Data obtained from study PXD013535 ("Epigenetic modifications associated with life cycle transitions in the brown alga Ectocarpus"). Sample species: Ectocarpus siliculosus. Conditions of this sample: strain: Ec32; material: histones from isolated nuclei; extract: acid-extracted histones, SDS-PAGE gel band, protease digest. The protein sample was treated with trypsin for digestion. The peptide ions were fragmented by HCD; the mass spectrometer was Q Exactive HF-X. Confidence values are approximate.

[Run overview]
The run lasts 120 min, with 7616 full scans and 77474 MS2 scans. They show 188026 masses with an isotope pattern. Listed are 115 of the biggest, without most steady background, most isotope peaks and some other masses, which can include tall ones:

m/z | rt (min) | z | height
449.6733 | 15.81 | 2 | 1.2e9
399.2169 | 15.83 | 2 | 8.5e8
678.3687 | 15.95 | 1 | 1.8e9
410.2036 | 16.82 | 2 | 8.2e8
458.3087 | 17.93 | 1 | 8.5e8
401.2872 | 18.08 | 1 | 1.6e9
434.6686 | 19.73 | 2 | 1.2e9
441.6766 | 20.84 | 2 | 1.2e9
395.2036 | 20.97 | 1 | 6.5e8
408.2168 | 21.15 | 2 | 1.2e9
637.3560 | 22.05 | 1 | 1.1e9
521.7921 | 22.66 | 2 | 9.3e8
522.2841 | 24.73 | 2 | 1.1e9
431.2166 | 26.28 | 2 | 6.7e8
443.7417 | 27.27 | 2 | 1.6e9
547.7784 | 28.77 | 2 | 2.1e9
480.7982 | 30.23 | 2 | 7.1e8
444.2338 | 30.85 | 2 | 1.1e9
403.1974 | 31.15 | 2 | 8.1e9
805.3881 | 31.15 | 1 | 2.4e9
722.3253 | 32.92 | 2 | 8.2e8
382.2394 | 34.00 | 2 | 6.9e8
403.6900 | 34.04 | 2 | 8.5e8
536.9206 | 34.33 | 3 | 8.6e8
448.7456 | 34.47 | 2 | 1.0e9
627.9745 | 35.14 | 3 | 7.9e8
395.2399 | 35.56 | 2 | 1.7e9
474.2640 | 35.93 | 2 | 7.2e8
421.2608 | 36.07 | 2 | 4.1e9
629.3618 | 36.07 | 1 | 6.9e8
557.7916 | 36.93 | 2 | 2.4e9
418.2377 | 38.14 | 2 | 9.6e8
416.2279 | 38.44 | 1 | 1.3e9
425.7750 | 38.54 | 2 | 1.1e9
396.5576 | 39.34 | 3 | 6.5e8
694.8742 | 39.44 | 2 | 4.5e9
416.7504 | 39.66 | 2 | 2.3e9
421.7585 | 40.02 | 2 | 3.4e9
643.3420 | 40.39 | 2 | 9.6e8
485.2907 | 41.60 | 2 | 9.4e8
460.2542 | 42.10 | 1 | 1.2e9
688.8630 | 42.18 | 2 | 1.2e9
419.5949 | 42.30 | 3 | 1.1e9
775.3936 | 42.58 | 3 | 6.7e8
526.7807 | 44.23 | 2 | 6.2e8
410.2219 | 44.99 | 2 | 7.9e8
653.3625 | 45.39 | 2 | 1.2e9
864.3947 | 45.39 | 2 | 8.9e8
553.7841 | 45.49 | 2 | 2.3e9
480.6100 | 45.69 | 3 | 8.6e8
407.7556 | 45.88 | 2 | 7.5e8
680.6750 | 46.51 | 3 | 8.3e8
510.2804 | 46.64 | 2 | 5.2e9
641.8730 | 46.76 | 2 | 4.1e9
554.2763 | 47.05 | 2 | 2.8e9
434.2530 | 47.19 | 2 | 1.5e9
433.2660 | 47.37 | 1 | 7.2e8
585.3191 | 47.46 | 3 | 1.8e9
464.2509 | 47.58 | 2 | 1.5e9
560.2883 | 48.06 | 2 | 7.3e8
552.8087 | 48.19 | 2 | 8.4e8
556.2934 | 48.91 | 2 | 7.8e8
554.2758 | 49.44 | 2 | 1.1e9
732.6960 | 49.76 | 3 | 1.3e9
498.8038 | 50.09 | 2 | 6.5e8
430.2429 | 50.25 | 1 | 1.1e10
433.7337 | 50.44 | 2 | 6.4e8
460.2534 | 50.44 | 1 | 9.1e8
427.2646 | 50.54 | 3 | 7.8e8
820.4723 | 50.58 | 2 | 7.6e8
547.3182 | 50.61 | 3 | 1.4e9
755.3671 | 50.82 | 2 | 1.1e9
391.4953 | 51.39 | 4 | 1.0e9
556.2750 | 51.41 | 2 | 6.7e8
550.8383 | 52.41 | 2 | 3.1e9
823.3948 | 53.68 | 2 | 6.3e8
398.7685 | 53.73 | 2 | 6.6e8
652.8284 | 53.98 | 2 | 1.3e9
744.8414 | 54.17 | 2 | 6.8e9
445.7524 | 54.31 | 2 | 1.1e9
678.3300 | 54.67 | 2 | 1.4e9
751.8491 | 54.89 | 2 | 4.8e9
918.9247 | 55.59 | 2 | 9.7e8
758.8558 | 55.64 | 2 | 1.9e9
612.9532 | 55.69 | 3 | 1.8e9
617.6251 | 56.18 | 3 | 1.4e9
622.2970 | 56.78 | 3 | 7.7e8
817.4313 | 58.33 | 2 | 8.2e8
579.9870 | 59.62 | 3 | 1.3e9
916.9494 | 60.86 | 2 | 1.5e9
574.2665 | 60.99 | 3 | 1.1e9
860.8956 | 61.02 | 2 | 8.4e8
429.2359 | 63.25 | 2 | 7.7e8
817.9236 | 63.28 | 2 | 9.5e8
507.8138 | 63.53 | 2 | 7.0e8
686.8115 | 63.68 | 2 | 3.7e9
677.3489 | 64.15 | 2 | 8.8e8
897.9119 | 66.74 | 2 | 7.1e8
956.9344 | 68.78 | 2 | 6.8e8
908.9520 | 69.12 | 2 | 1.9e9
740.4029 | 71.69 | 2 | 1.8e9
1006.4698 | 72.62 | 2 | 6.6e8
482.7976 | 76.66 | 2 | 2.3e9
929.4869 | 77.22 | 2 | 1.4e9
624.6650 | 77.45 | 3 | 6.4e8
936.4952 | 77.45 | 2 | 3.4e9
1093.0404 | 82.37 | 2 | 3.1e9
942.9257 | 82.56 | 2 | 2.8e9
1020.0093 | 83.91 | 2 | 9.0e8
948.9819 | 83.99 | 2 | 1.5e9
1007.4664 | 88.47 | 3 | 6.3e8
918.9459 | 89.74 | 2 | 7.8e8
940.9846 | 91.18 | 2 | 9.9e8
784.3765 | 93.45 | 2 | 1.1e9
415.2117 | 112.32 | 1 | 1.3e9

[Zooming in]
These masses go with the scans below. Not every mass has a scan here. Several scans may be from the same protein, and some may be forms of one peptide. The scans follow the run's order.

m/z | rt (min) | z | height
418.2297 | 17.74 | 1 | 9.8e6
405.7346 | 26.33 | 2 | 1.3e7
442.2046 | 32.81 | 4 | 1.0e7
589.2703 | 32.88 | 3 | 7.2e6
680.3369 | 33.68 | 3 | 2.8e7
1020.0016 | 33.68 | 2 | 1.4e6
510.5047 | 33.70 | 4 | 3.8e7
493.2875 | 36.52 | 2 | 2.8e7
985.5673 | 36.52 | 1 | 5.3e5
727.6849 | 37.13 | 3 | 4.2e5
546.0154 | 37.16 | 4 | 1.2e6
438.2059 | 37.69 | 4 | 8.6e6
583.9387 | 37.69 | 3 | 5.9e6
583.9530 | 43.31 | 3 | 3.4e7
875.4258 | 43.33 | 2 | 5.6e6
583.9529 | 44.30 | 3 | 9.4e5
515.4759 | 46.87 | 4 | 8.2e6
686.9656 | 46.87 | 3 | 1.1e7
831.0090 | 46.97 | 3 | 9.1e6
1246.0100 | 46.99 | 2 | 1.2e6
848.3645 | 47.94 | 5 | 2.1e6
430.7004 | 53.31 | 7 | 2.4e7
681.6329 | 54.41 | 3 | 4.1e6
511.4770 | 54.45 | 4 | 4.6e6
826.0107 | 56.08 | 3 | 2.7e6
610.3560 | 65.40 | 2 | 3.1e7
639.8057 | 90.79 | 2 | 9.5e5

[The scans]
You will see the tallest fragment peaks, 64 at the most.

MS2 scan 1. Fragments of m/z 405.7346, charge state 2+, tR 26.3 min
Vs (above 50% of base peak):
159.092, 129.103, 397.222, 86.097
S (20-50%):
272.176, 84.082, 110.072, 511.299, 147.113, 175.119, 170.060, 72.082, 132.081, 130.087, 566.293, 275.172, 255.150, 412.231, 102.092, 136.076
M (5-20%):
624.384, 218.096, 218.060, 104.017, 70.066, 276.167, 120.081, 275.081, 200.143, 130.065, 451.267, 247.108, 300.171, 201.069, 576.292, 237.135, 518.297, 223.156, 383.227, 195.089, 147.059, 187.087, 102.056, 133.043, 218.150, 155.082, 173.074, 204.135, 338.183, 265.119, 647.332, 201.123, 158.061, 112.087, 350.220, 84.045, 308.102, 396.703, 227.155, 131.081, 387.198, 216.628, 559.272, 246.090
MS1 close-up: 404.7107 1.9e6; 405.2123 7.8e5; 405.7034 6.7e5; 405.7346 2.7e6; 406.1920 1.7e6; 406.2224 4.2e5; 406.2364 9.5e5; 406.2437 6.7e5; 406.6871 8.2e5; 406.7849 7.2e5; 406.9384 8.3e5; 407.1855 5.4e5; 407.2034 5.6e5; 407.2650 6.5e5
Peptide: WLVHGAK (99%)
Marked peaks:
imm W	159.092
y1-H2O+	129.103
precursor-NH3++	397.222
imm L/I	86.097
a2+	272.176
imm K-NH3	84.082
imm H	110.072
y5+	511.299
y1+	147.113
imm V	72.082
y1-NH3+	130.087
y3+	275.172
y4+	412.231
y6+	624.384
b2+	300.171
internal VH	237.135
internal HG	195.089
y2+	218.150
y2-NH3+	201.123
internal LVH	350.220

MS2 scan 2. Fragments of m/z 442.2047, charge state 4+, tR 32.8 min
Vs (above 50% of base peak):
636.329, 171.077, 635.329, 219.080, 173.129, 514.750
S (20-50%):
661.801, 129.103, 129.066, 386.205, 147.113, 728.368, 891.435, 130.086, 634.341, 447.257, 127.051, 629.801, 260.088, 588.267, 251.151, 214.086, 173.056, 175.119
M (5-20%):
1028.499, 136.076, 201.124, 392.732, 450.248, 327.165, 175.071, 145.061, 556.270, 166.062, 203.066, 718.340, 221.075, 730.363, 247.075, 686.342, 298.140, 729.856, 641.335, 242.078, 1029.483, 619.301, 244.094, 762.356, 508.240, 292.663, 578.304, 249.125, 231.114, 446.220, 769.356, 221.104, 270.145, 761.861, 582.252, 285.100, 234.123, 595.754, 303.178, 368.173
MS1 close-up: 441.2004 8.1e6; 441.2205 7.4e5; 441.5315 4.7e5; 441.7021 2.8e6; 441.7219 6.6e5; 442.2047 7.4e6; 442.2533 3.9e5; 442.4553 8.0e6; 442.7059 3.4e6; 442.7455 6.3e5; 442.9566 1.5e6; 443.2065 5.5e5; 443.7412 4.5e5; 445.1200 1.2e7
Peptide: AGDSLFM[Oxidation]HYSGHGGSVK (99%)
Marked peaks:
y10++	514.750
y12++	661.801
y1-H2O+	129.103
b2+	129.066
y1+	147.113
y8+	728.368
y9+	891.435
y1-NH3+	130.086
y5+	447.257
y12-CH4SO++	629.801
internal GDS	260.088
y11++	588.267
y10+	1028.499
imm Y	136.076
y11-CH4SO++	556.270
y13++	718.340
y14-CH4SO++ iso1	730.363
y13-CH4SO++	686.342
y14-CH4SO++	729.856
y7+	641.335
internal GDS-H2O	242.078
b3+	244.094
y14++ iso1	762.356
y14+++	508.240
y6++	292.663
y9++	446.220
y14++	761.861

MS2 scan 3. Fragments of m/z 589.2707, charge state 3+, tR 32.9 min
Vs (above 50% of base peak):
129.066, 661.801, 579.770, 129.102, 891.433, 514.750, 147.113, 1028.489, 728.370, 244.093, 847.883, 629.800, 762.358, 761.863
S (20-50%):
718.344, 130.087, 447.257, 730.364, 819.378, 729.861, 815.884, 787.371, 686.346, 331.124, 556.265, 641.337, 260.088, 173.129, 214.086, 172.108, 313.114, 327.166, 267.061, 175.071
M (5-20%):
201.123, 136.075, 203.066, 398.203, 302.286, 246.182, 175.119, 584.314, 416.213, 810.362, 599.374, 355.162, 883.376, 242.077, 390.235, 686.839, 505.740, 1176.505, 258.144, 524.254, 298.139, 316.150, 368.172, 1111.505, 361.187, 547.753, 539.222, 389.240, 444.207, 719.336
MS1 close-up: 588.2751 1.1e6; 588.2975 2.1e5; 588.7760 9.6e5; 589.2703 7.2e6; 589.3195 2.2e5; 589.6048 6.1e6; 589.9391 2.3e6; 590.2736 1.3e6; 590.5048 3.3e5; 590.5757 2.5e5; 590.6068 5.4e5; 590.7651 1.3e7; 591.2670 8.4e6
The same neutral mass as scan 2, at another charge and at about the same time. The peaks in common include that scan's y7+, y8+, y9+, y10+, y10++, y12++, y13++ and y14++.
Peptide: AGDSLFM[Oxidation]HYSGHGGSVK (99%)
Marked peaks:
b2+	129.066
y12++	661.801
y1-H2O+	129.102
y9+	891.433
y10++	514.750
y1+	147.113
y10+	1028.489
y8+	728.370
b3+	244.093
y16++	847.883
y12-CH4SO++	629.800
y14++ iso1	762.358
y14++	761.863
y13++	718.344
y1-NH3+	130.087
y5+	447.257
y14-CH4SO++ iso1	730.364
y15++	819.378
y14-CH4SO++	729.861
y16-CH4SO++	815.884
y15-CH4SO++	787.371
y13-CH4SO++	686.346
b4+	331.124
y7+	641.337
internal GDS	260.088
internal SL-CO	173.129
b4-H2O+	313.114
internal DS-CO	175.071
internal SL	201.123
imm Y	136.075
internal DS	203.066
y2+	246.182
y6+	584.314
a5+	416.213
internal GDS-H2O	242.077
y4+	390.235
y10-H2O++	505.740
internal DSL-H2O	298.139
internal DSL	316.150
b5+	444.207

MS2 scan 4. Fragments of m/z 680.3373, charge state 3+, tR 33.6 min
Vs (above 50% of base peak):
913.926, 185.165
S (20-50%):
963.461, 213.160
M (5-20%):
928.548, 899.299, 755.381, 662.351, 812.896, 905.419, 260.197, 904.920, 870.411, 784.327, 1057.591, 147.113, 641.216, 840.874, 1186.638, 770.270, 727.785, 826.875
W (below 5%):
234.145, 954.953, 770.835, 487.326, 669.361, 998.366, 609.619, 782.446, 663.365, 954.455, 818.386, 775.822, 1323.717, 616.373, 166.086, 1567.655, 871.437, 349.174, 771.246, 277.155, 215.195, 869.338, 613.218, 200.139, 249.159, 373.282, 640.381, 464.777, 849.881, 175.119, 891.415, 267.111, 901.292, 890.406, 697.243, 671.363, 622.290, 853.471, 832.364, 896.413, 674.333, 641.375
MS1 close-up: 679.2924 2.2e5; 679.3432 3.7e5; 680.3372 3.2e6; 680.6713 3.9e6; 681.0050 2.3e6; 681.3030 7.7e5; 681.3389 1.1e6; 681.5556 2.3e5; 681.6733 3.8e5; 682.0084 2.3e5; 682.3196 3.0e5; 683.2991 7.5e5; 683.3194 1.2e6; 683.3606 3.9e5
Peptide: IVSDDGEHEEPSKENILK (99%)
Marked peaks:
y16++	913.926
a2+	185.165
y17++	963.461
b2+	213.160
y8+	928.548
y13++	755.381
y11++	662.351
y14++	812.896
y16-NH3++	905.419
y2+	260.197
y16-H2O++	904.920
y15++	870.411
y9+	1057.591
y1+	147.113
y10+	1186.638
y17-NH3++	954.953
y4+	487.326
internal PSKENI	669.361
y16+++	609.619
y17-H2O++	954.455
y5+	616.373
y3+	373.282
y8++	464.777
internal EH	267.111
b16++	890.406
precursor-H2O+++	674.333

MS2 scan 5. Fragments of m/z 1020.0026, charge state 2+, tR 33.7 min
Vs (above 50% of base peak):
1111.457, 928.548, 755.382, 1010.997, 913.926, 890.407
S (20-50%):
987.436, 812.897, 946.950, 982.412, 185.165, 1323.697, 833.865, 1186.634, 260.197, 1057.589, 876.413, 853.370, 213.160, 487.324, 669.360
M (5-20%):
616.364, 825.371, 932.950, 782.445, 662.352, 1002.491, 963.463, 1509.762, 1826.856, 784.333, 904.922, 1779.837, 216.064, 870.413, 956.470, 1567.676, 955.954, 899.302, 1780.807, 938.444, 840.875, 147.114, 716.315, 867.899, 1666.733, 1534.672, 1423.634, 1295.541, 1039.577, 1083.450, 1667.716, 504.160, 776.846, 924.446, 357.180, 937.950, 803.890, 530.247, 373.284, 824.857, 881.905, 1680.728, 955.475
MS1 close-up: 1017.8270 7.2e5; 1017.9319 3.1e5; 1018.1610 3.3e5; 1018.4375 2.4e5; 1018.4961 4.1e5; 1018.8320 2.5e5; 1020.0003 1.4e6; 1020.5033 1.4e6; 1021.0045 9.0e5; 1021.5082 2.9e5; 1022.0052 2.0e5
Same neutral mass as scan 4, in a different charge state and at about the same time. The peaks in common include that scan's y9+, y10+, y11++, y13++, y14++, y15++, y16++ and y17++.
Peptide: IVSDDGEHEEPSKENILK (99%)
Marked peaks:
b10+	1111.457
y8+	928.548
y13++	755.382
precursor-H2O++	1010.997
y16++	913.926
b16++	890.407
y14++	812.897
b17++	946.950
b9+	982.412
a2+	185.165
y11+	1323.697
b15++	833.865
y10+	1186.634
y2+	260.197
y9+	1057.589
b8+	853.370
b2+	213.160
y4+	487.324
internal PSKENI	669.360
y5+	616.364
a8+	825.371
y11++	662.352
y17++	963.463
y13+	1509.762
y16+	1826.856
y16-H2O++	904.922
y15++	870.413
b17-NH3++	938.444
y1+	147.114
b7+	716.315
b15+	1666.733
b14-H2O+	1534.672
b13+	1423.634
b12+	1295.541
y9-H2O+	1039.577
b14++	776.846
internal ENI	357.180
b17-H2O++	937.950
y14-H2O++	803.890
b5+	530.247
y3+	373.284
b15-H2O++	824.857
b16-NH3++	881.905

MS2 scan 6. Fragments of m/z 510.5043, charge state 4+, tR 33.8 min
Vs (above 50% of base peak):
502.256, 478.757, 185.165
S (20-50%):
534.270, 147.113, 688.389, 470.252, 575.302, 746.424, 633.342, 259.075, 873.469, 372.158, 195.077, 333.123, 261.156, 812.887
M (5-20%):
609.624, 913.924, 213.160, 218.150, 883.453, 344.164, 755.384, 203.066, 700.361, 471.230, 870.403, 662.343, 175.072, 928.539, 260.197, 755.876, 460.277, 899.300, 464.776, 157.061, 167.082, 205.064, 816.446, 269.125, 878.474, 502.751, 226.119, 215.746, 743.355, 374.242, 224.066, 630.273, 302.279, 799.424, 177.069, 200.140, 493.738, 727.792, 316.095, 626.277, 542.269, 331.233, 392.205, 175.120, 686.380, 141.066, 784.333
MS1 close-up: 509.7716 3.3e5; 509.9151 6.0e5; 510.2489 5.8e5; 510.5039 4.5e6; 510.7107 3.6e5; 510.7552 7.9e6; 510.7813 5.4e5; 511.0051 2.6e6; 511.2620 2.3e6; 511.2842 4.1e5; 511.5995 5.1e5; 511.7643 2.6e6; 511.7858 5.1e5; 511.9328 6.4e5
The same neutral mass as scan 4, at another charge and at about the same time. Shared peaks include that scan's y8+, y8++, y11++, y13++, y14++, y15++, y16++ and y16+++.
Peptide: IVSDDGEHEEPSKENILK (90%)
Marked peaks:
a2+	185.165
y1+	147.113
y14++	812.887
y16+++	609.624
y16++	913.924
b2+	213.160
y13++	755.384
y15++	870.403
y11++	662.343
y8+	928.539
y2+	260.197
y8++	464.776
y14+++	542.269
Likely also present: QM[Oxidation]IVC[Carbamidomethyl]INK, charge 2, m/z 511.26; its peaks: y2+ 261.156, y3+ 374.242, y4+ 534.270, y5+ 633.342, y6+ 746.424

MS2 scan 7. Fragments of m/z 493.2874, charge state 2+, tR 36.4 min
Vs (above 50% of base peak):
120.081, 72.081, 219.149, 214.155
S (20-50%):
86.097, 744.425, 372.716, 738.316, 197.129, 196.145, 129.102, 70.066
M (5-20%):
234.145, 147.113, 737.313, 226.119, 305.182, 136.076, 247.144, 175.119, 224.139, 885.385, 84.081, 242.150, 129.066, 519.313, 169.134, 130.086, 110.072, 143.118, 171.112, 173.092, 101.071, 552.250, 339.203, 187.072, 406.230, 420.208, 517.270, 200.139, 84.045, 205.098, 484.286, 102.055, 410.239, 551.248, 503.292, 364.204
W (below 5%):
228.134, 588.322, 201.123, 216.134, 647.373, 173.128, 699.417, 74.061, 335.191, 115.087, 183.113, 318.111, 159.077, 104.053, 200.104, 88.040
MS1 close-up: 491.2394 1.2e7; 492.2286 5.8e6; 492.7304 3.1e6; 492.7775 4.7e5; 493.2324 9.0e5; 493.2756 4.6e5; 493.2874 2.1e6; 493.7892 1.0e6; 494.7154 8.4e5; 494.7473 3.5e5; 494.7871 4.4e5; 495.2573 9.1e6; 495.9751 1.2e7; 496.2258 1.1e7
Peptide: QIPQLATSK (99%)
Marked peaks:
a2+	214.155
imm L/I	86.097
y7+	744.425
y7++	372.716
y1-H2O+	129.102
imm P	70.066
y2+	234.145
y1+	147.113
b2-H2O+	224.139
imm K-NH3	84.081
b2+	242.150
y5+	519.313
y1-NH3+	130.086
a1+	101.071
b3+	339.203
y4+	406.230
imm Q-NH3	84.045
precursor-H2O++	484.286
internal PQLA	410.239
y7-NH3++	364.204
y2-H2O+	216.134
y6+	647.373
imm T	74.061
y3+	335.191
Likely also present: VFGEMDASK, charge 2, m/z 492.23; its peaks: b2+ 247.144, y3+ 305.182, y4+ 420.208, y5+ 551.248, y7+ 737.313

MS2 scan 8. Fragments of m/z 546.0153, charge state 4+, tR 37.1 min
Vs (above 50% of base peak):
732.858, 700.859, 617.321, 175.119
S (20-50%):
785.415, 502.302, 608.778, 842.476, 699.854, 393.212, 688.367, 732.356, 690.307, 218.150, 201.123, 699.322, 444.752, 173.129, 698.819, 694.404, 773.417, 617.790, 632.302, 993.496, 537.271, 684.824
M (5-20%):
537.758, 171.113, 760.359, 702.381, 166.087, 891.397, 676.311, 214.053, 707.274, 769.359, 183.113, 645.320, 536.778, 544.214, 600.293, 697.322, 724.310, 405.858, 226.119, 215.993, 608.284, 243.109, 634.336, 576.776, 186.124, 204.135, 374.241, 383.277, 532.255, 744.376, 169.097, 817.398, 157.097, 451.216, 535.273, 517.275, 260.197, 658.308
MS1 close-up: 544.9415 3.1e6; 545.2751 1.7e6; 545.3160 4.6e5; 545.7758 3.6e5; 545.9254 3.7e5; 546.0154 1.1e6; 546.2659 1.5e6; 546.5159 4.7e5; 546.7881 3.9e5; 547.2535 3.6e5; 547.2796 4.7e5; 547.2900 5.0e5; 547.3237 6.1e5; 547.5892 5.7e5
Peptide: QM[Oxidation]REYITTHGYPADGANLK (90%)
Marked peaks:
y6+	617.321
y8+	785.415
y5+	502.302
b10-NH3++	608.778
y8++	393.212
y7+	688.367
b11-NH3++	690.307
b11++ iso1	699.322
b11++	698.819
b5-NH3+	707.274
b4-NH3+	544.214
y6-NH3+	600.293
b5+	724.310
b10-H2O++	608.284
internal GAN	243.109
y3+	374.241
y2+	260.197

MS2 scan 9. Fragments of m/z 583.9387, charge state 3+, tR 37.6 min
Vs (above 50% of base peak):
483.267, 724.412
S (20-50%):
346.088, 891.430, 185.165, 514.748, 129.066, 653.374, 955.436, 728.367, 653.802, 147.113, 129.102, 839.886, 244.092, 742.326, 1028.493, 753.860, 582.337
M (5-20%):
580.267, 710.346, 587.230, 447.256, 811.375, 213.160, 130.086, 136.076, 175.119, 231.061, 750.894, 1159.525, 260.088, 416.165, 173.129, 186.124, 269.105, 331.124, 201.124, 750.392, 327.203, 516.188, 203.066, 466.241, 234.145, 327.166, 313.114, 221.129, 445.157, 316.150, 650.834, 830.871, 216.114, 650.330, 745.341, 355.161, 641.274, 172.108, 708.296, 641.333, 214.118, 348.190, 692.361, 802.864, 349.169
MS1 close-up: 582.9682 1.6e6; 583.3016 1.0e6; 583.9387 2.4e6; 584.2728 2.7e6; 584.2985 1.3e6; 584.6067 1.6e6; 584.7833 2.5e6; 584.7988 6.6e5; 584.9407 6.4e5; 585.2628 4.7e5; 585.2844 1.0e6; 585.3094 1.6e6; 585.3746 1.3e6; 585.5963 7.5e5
Relative to scan 2, this peptide measures about 16.00 Da lighter. Shared peaks include that scan's b3+, y1+, y5+, y7+, y8+, y9+, y10+ and y10++. Shifted by that mass, divided by the ion's charge: scan 2's y11++ to 580.267, y12++ to 653.802, y13++ to 710.346, y14++ to 753.860.
Peptide: AGDSLFMHYSGHGGSVK (99%)
Marked peaks:
y9+	891.430
y10++	514.748
b2+	129.066
y8+	728.367
y12++	653.802
y1+	147.113
y1-H2O+	129.102
y16++	839.886
b3+	244.092
y10+	1028.493
y14++	753.860
y11++	580.267
y13++	710.346
y5+	447.256
y15++	811.375
y1-NH3+	130.086
imm Y	136.076
y11+	1159.525
internal GDS	260.088
internal SL-CO	173.129
internal MH	269.105
b4+	331.124
internal SL	201.124
internal DS	203.066
b4-H2O+	313.114
internal DSL	316.150
y16-H2O++	830.871
y14-NH3++	745.341
y7+	641.333
internal SLF	348.190
y15-NH3++	802.864
Likely also present: DDDVAAVPPGGR, charge 2, m/z 584.78; its peaks: y1+ 175.119, b2+ 231.061, b3+ 346.088, b4+ 445.157, y5+ 483.267, y6+ 582.337, b6+ 587.230, y7+ 653.374, y8+ 724.412

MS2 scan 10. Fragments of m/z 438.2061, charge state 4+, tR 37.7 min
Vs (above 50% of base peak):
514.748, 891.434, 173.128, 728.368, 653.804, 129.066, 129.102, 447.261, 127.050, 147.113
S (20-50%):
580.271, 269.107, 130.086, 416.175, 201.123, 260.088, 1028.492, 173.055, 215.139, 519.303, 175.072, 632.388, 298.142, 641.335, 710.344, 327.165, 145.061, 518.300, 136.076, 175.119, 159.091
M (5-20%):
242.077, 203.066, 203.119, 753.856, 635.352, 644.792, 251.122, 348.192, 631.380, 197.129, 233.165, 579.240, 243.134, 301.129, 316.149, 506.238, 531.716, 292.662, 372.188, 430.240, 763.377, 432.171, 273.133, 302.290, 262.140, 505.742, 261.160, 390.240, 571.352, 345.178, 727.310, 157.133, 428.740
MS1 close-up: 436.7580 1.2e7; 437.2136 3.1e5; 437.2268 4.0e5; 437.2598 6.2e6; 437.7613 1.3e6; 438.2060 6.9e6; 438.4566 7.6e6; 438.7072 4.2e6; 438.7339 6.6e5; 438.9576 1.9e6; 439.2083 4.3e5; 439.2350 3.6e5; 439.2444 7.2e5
Same neutral mass as scan 9, at another charge and at about the same time. Recurring here: scan 9's y8+, y9+, y10+, y10++, y11++, y12++, y13++ and y14++.
Peptide: AGDSLFMHYSGHGGSVK (99%)
Marked peaks:
y10++	514.748
y9+	891.434
internal SL-CO	173.128
y8+	728.368
y12++	653.804
b2+	129.066
y1-H2O+	129.102
y5+	447.261
internal SG-H2O	127.050
y1+	147.113
y11++	580.271
internal MH	269.107
y1-NH3+	130.086
internal FMH	416.175
internal SL	201.123
internal GDS	260.088
y10+	1028.492
internal GD	173.055
internal DS-CO	175.072
internal DSL-H2O	298.142
y7+	641.335
y13++	710.344
internal SG	145.061
imm Y	136.076
internal GDS-H2O	242.077
internal DS	203.066
y14++	753.856
y12-H2O++	644.792
internal SLF	348.192
internal LF-CO	233.165
internal FMHY	579.240
internal HY	301.129
internal DSL	316.149
y10-NH3++	506.238
y6++	292.662
internal MHY	432.171
internal HY-CO	273.133
y10-H2O++	505.742
internal LF	261.160
y4+	390.240

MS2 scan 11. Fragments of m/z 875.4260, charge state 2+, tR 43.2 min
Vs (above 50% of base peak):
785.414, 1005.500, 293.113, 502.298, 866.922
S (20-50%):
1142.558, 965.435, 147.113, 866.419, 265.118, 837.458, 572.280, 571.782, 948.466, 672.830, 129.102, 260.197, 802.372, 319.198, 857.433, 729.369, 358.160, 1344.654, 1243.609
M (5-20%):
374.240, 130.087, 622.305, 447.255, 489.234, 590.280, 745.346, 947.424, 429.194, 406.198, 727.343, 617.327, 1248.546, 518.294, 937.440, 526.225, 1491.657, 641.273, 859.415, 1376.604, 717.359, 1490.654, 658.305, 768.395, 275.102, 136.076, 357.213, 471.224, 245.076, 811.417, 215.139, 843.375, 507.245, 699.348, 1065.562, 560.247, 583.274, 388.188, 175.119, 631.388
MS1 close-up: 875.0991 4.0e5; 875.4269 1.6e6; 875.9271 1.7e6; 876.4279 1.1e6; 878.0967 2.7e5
Against scan 8, this peptide measures about 431.19 Da lighter. Shared peaks include that scan's y2+, y3+, y5+, y6+ and y8+. Moved by the same mass: scan 8's b5+ to 293.113 (b2+ here).
Peptide: EYITTHGYPADGANLK (99%)
Marked peaks:
y8+	785.414
y10+	1005.500
b2+	293.113
y5+	502.298
precursor-H2O++ iso1	866.922
y11+	1142.558
b8+	965.435
y1+	147.113
precursor-H2O++	866.419
a2+	265.118
y11++ iso1	572.280
y11++	571.782
y13++	672.830
y1-H2O+	129.102
y2+	260.197
b7+	802.372
y14++	729.369
y13+	1344.654
y12+	1243.609
y3+	374.240
y1-NH3+	130.087
y12++	622.305
b4-H2O+	489.234
b5-H2O+	590.280
b6+	745.346
b8-H2O+	947.424
b3+	406.198
b6-H2O+	727.343
y6+	617.327
b11+	1248.546
a8+	937.440
internal PADGAN	526.225
b14+ iso1	1491.657
b13+	1376.604
a6+	717.359
b14+	1490.654
y8-NH3+	768.395
b2-H2O+	275.102
imm Y	136.076
y3-NH3+	357.213
internal IT	215.139
b4+	507.245
b3-H2O+	388.188

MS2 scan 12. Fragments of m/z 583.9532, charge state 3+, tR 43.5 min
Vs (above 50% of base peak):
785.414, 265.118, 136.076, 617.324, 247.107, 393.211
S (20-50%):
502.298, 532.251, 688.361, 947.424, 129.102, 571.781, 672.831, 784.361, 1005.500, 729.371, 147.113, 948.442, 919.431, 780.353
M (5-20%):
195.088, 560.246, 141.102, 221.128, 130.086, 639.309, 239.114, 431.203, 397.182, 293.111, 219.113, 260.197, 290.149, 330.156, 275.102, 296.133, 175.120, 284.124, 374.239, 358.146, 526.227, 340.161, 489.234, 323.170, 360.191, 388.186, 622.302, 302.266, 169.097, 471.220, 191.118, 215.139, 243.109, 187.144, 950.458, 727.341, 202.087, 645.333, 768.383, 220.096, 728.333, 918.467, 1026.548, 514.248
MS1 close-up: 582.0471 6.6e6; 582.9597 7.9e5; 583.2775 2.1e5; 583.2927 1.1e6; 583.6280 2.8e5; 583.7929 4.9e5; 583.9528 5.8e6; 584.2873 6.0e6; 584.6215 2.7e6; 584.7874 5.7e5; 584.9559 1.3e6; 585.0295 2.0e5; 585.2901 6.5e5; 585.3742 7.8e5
Same neutral mass as scan 11, at another charge and at about the same time. The peaks in common include scan 11's y5+, y6+, y8+, y10+, y11++, y12++, y13++ and y14++.
Peptide: EYITTHGYPADGANLK (99%)
Marked peaks:
y8+	785.414
a2+	265.118
imm Y	136.076
y6+	617.324
y8++	393.211
y5+	502.298
y7+	688.361
b8-H2O+	947.424
y1-H2O+	129.102
y11++	571.781
y13++	672.831
b7-H2O+	784.361
y10+	1005.500
y14++	729.371
y1+	147.113
internal HG	195.088
internal PA-CO	141.102
y1-NH3+	130.086
internal TH	239.114
internal TTHG	397.182
b2+	293.111
y2+	260.197
b2-H2O+	275.102
internal THG	296.133
internal PAD	284.124
y3+	374.239
internal PADGAN	526.227
internal TTH	340.161
b4-H2O+	489.234
b3-H2O+	388.186
y12++	622.302
internal PA	169.097
internal IT	215.139
internal GAN	243.109
internal IT-CO	187.144
b6-H2O+	727.341
y8-NH3+	768.383

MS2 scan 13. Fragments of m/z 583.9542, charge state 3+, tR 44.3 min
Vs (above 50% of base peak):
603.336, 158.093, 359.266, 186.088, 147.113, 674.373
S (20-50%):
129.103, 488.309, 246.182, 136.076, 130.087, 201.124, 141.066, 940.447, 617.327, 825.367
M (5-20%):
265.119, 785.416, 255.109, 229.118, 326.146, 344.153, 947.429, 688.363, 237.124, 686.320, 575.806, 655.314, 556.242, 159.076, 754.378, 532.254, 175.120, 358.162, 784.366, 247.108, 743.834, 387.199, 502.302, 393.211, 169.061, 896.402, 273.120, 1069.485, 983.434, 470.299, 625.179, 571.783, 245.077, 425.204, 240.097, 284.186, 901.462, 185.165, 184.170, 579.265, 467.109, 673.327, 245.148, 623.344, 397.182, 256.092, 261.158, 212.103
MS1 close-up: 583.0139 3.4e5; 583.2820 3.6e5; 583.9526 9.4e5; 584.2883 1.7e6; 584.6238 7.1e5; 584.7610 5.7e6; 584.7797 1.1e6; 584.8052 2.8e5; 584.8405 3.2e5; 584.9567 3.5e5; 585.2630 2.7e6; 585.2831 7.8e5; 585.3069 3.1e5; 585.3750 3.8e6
The same precursor as scan 12. The peaks in common include scan 12's y1+, y5+, y6+, y7+, y8+, y8++ and y11++.
Peptide: EYITTHGYPADGANLK (90%)
Marked peaks:
y1+	147.113
y1-H2O+	129.103
imm Y	136.076
y1-NH3+	130.087
y6+	617.327
a2+	265.119
y8+	785.416
b8-H2O+	947.429
y7+	688.363
b7-H2O+	784.366
y5+	502.302
y8++	393.211
y11++	571.783
Likely also present: VEDAVVMYDK, charge 2, m/z 584.78; its peaks: b2+ 229.118, y3+ 425.204, y4+ 556.242, y5+ 655.314, y6+ 754.378, y8+ 940.447, y9+ 1069.485

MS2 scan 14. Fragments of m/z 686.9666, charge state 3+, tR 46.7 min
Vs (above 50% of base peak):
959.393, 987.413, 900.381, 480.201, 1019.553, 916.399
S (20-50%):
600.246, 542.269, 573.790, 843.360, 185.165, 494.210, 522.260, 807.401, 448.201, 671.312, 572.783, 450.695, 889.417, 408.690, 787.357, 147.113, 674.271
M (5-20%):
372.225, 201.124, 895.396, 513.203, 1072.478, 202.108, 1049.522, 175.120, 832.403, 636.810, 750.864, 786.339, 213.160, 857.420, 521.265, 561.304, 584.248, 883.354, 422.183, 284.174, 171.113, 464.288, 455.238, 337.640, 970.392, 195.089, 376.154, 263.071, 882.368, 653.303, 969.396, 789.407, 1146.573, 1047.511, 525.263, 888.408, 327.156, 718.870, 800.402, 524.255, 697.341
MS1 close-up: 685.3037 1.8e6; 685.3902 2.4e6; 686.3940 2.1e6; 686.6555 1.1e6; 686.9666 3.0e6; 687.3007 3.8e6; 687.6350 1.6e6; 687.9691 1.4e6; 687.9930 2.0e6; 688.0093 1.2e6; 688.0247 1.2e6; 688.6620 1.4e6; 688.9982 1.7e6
Peptide: M[Oxidation]DIHSPFDLSGGDESGNHK (99%)
Marked peaks:
b8+	959.393
y10+	987.413
y9+	900.381
b8++	480.201
b5+	600.246
y5+	542.269
y8+	843.360
y10++	494.210
y6+	671.312
y9++	450.695
y1+	147.113
internal LS	201.124
b8-CH4SO+	895.396
b9+	1072.478
y7+	786.339
y9-NH3+	883.354
y8++	422.183
y2+	284.174
y4+	455.238
y10-NH3+	970.392
b3+	376.154
b2+	263.071
y9-H2O+	882.368
y6-H2O+	653.303
y10-H2O+	969.396
y6-H2O++	327.156
y5-H2O+	524.255

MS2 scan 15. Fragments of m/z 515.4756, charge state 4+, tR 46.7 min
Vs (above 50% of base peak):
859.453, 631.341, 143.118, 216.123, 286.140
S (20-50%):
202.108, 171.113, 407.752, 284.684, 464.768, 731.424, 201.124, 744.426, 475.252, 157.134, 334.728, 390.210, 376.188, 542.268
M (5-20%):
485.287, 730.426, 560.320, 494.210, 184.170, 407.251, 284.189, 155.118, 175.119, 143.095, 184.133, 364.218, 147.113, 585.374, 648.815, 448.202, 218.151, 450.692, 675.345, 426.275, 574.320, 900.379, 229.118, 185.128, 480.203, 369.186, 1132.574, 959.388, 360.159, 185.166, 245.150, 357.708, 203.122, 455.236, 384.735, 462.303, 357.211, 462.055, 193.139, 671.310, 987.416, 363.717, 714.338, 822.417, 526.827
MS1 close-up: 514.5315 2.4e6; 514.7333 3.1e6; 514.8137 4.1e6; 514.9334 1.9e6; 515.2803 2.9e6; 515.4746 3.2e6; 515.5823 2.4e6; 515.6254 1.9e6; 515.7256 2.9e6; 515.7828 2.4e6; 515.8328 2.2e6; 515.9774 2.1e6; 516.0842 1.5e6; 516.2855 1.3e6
The same neutral mass as scan 14, at another charge and at about the same time. Shared peaks include that scan's y1+, y4+, y5+, y6+, y9+, y9++, y10+ and y10++.
Peptide: M[Oxidation]DIHSPFDLSGGDESGNHK (90%)
Marked peaks:
y5+	542.268
y10++	494.210
y1+	147.113
y9++	450.692
y9+	900.379
b8++	480.203
b8+	959.388
y4+	455.236
y6+	671.310
y10+	987.416
Likely also present: AVDLGVVGGDK, charge 2, m/z 515.28; its peaks: b2+ 171.113, b3+ 286.140, y5+ 475.252, y6+ 574.320, y7+ 631.341, y8+ 744.426, y9+ 859.453

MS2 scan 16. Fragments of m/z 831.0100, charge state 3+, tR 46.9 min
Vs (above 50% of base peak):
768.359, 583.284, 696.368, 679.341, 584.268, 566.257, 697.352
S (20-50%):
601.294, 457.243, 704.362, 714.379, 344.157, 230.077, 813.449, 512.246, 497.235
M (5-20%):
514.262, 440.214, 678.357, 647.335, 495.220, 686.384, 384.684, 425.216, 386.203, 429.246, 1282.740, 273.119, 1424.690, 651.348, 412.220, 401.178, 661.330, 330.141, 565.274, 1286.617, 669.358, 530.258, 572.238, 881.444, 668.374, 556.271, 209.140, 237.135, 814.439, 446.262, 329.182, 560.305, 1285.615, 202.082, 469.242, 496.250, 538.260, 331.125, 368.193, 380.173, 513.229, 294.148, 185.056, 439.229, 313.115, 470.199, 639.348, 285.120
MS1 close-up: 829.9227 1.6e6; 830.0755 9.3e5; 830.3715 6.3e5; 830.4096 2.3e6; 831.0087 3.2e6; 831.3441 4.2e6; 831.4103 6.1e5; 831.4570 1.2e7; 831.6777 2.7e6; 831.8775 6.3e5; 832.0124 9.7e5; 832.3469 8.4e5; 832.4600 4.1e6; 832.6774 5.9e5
Peptide: DNTGDEEDNKDETM[Oxidation]IPVDYM[Oxidation]K (90%)
Marked peaks:
y6+	768.359
y6-CH4SO+	704.362
b2+	230.077
y6++	384.684
y4+	572.238
y7+	881.444
a2+	202.082
b3+	331.125
y2+	294.148
b3-H2O+	313.115

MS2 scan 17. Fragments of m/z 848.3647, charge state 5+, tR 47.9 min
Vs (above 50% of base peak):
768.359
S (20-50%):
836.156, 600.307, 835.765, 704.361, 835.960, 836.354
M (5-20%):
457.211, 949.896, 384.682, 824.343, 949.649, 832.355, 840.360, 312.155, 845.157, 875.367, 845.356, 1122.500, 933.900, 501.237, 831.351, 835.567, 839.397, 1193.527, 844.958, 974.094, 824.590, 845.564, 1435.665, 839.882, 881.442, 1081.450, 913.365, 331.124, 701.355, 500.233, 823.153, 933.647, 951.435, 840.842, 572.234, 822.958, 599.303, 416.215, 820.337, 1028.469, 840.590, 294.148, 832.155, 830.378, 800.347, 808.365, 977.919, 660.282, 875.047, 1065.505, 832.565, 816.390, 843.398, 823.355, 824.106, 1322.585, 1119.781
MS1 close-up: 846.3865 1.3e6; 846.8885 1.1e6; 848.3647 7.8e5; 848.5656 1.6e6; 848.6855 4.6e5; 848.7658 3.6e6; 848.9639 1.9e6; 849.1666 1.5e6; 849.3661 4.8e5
Peptide: AGDSLFMHYSGHGGSVKDNTGDEEDNKDETM[Dioxidation]IPVDYM[Oxidation]K (40%)
Marked peaks:
y6+	768.359
precursor-CH4SO^5 iso3	836.156
precursor-CH4SO^5 iso1	835.765
y6-CH4SO+	704.361
precursor-CH4SO^5 iso2	835.960
y3+	457.211
y6++	384.682
internal PVD	312.155
precursor-NH3^5 iso1	845.157
precursor-NH3^5 iso2	845.356
b24+++	831.351
precursor-CH4SO^5	835.567
precursor-NH3^5	844.958
precursor-NH3^5 iso3	845.564
y7+	881.442
b4+	331.124
y4+	572.234
y2+	294.148
b31+++	1119.781

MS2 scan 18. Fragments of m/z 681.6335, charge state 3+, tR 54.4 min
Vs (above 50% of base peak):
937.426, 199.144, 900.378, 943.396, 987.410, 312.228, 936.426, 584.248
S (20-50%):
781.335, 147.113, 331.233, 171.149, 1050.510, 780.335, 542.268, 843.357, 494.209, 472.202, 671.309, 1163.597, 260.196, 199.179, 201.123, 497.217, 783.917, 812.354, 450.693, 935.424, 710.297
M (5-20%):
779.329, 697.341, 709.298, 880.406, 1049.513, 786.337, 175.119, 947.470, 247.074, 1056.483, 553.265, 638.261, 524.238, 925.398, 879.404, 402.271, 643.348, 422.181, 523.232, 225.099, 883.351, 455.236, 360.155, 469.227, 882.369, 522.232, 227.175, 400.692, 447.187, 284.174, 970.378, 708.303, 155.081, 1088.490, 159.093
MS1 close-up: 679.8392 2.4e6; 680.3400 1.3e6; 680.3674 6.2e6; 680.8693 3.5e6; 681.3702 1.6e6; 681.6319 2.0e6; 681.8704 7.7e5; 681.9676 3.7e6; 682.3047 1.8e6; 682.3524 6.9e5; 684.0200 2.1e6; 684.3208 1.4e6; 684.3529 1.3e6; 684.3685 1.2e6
Relative to scan 15, this peptide measures about 15.99 Da lighter. Shared peaks include scan 15's y1+, y4+, y5+, y6+, y9+, y9++, y10+ and y10++. Moved by the same mass, divided by the ion's charge: that scan's b8+ to 943.396, b8++ to 472.202.
Peptide: MDIHSPFDLSGGDESGNHK (99%)
Marked peaks:
y9+	900.378
b8+	943.396
y10+	987.410
b5+	584.248
y1+	147.113
y5+	542.268
y8+	843.357
y10++	494.209
b8++	472.202
y6+	671.309
b4+	497.217
y9++	450.693
y7+	786.337
b2+	247.074
b9+	1056.483
y8++	422.181
y9-NH3+	883.351
y4+	455.236
b3+	360.155
y9-H2O+	882.369
internal SPFD	447.187
y2+	284.174
y10-NH3+	970.378

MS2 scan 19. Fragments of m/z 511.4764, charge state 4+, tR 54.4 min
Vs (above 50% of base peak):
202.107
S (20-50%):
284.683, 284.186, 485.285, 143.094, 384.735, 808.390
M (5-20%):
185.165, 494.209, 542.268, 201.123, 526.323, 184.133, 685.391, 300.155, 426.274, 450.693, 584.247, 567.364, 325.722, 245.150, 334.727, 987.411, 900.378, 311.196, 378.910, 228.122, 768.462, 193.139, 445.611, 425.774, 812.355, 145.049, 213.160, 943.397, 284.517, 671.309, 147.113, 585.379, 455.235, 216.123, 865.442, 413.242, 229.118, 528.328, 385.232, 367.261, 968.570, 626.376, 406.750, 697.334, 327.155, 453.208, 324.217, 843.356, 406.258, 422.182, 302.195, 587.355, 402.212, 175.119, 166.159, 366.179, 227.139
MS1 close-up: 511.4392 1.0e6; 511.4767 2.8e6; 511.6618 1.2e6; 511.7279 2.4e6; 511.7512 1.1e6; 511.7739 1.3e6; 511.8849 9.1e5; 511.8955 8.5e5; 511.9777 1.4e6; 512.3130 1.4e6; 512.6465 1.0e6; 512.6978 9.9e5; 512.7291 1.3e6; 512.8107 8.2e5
The same neutral mass as scan 18, at another charge and at about the same time. Recurring here: scan 18's y5+, y6+, y8+, y8++, y9+, y9++, y10+ and y10++.
Peptide: MDIHSPFDLSGGDESGNHK (99%)
Marked peaks:
y10++	494.209
y5+	542.268
y9++	450.693
b5+	584.247
y10+	987.411
y9+	900.378
y4++	228.122
b8+	943.397
y6+	671.309
y1+	147.113
y4+	455.235
y6-H2O++	327.155
y8+	843.356
y8++	422.182

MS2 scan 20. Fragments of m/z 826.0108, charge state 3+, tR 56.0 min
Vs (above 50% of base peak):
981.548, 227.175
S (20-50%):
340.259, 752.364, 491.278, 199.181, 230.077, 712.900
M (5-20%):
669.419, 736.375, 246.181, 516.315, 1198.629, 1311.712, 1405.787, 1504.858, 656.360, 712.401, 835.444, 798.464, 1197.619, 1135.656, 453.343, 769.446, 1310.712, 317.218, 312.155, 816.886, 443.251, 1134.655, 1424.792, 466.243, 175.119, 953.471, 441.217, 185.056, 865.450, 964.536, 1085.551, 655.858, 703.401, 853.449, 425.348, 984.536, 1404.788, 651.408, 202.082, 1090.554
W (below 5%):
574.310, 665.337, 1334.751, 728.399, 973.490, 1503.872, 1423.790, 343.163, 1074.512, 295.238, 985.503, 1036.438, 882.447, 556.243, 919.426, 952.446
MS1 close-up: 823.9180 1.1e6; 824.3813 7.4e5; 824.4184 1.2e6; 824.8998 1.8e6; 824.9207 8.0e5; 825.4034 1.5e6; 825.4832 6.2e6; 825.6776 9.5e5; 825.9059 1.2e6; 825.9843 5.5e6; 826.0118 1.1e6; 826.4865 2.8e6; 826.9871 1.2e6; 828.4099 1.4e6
Peptide: DNTGDEEDNKDETM[Oxidation]IPVDYMK selected as M+1 (85%)
Marked peaks:
y6+	752.364
b2+	230.077
y3+	441.217
y7+	865.450
a2+	202.082
y4+	556.243

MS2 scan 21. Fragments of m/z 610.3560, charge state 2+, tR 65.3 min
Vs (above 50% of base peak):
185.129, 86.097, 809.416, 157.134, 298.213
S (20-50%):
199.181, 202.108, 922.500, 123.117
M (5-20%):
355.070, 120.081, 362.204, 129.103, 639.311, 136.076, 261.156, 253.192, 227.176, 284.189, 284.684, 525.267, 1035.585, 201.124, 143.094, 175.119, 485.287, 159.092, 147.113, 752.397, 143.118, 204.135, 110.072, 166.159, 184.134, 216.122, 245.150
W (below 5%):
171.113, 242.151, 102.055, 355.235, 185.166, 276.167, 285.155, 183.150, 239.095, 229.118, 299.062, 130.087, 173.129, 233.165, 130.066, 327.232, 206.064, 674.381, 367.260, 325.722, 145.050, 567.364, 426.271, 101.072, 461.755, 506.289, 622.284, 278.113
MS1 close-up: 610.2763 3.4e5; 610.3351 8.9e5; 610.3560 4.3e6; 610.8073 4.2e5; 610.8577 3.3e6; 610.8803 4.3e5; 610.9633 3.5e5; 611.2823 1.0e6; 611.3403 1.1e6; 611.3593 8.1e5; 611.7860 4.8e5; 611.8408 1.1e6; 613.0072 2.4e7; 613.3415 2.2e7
Peptide: ALLIGINYTGGK (99%)
Marked peaks:
b2+	185.129
imm L/I	86.097
y8+	809.416
a2+	157.134
b3+	298.213
internal LL-CO	199.181
y9+	922.500
y4+	362.204
y1-H2O+	129.103
y6+	639.311
imm Y	136.076
y3+	261.156
internal LL	227.176
y5+	525.267
y10+	1035.585
y1+	147.113
y7+	752.397
internal IG-CO	143.118
y2+	204.135
internal IG	171.113
internal GIN	285.155
y1-NH3+	130.087
y9++	461.755
y6-NH3+	622.284
internal NY	278.113

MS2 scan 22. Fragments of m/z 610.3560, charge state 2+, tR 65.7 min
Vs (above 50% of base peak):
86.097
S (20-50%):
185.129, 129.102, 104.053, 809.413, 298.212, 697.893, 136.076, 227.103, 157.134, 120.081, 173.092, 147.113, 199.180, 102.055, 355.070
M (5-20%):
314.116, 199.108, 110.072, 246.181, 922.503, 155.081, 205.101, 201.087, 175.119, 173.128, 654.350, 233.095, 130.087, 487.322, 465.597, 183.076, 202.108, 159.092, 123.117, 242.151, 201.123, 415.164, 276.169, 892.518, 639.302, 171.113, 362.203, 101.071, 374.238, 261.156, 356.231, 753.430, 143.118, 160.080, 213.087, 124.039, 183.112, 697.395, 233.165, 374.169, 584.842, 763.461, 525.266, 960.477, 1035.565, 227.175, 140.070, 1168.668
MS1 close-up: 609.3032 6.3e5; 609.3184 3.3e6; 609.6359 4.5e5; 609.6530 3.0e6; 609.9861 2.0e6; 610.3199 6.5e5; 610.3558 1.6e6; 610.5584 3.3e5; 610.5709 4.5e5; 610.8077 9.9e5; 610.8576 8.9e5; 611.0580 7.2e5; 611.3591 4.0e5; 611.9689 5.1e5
The same precursor as scan 21 and at about the same time. The peaks in common include that scan's b2+, b3+, y1+, y3+, y4+, y5+, y8+ and y9+.
Peptide: ALLIGINYTGGK (99%)
Marked peaks:
imm L/I	86.097
b2+	185.129
y1-H2O+	129.102
y8+	809.413
b3+	298.212
imm Y	136.076
a2+	157.134
y1+	147.113
y9+	922.503
y1-NH3+	130.087
y4+	362.203
y3+	261.156
y5+	525.266

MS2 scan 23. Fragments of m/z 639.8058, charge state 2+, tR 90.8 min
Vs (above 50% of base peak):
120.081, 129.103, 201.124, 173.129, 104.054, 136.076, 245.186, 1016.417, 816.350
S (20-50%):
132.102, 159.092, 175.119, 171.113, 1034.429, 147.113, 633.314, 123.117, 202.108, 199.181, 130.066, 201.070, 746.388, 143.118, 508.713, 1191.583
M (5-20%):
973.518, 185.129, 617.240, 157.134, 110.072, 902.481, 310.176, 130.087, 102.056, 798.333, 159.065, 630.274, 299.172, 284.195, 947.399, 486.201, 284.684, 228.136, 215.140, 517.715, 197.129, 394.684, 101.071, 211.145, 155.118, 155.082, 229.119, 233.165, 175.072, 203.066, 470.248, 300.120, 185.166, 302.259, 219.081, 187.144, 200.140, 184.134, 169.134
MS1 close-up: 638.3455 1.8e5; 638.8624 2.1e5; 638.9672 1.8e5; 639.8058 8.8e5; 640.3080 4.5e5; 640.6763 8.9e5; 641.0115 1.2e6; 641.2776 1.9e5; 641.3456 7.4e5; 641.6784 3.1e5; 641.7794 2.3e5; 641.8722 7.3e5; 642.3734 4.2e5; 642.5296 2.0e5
Peptide: DSKPDSWMSLL (99%)
Marked peaks:
imm M	104.054
y2+	245.186
b9-H2O+	1016.417
b7+	816.350
y1+	132.102
imm W	159.092
b9+	1034.429
b9-H2O++	508.713
internal PDSWM	617.240
b6+	630.274
b8+	947.399
internal PDSW	486.201
b9++	517.715
a2+	175.072
b2+	203.066
internal PDS	300.120

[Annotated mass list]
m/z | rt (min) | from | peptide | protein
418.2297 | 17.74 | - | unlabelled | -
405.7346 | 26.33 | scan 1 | WLVHGAK | Metacaspase (D8LJ59)
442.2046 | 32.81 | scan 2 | AGDSLFM[Oxidation]HYSGHGGSVK | Metacaspase (D8LJ59)
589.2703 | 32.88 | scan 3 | AGDSLFM[Oxidation]HYSGHGGSVK | Metacaspase (D8LJ59)
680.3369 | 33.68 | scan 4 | IVSDDGEHEEPSKENILK | Metacaspase (D8LJ59)
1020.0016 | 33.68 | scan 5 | IVSDDGEHEEPSKENILK | Metacaspase (D8LJ59)
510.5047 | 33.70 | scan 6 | IVSDDGEHEEPSKENILK | Metacaspase (D8LJ59)
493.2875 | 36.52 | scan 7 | QIPQLATSK | Metacaspase (D8LJ59)
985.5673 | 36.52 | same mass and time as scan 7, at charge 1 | QIPQLATSK | Metacaspase (D8LJ59)
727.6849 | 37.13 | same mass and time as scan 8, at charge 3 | QM[Oxidation]REYITTHGYPADGANLK | Metacaspase (D8LJ59)
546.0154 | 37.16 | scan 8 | QM[Oxidation]REYITTHGYPADGANLK | Metacaspase (D8LJ59)
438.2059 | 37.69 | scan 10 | AGDSLFMHYSGHGGSVK | Metacaspase (D8LJ59)
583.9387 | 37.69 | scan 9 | AGDSLFMHYSGHGGSVK | Metacaspase (D8LJ59)
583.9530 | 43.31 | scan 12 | EYITTHGYPADGANLK | Metacaspase (D8LJ59)
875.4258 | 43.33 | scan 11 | EYITTHGYPADGANLK | Metacaspase (D8LJ59)
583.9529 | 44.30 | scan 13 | EYITTHGYPADGANLK | Metacaspase (D8LJ59)
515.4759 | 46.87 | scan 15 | M[Oxidation]DIHSPFDLSGGDESGNHK | Metacaspase (D8LJ59)
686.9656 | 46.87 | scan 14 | M[Oxidation]DIHSPFDLSGGDESGNHK | Metacaspase (D8LJ59)
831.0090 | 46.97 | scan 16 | DNTGDEEDNKDETM[Oxidation]IPVDYM[Oxidation]K | Metacaspase (D8LJ59)
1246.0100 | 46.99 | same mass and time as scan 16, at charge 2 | DNTGDEEDNKDETM[Oxidation]IPVDYM[Oxidation]K | Metacaspase (D8LJ59)
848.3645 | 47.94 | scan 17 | AGDSLFMHYSGHGGSVKDNTGDEEDNKDETM[Dioxidation]IPVDYM[Oxidation]K (only a guess) | Metacaspase (D8LJ59), if the peptide is right
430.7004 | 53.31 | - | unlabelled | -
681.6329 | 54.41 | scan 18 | MDIHSPFDLSGGDESGNHK | Metacaspase (D8LJ59)
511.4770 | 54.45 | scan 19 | MDIHSPFDLSGGDESGNHK | Metacaspase (D8LJ59)
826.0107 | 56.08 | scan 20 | DNTGDEEDNKDETM[Oxidation]IPVDYMK selected as M+1 | Metacaspase (D8LJ59)
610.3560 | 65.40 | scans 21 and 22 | ALLIGINYTGGK | Metacaspase (D8LJ59)
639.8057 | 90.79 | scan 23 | DSKPDSWMSLL | Metacaspase (D8LJ59)

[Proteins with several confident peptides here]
- Scans 1, 2, 3, 4, 5, 6, 7, 8, 9, 10, 11, 12, 13, 14, 15, 16, 18, 19, 20, 21, 22 and 23: 10 peptides of Metacaspase (Esi_0024_0077, D8LJ59). These scans cover residues 115-125, 139-147, 149-179, 191-227 and 231-275 of its 354 residues. Scan 17 may belong here too.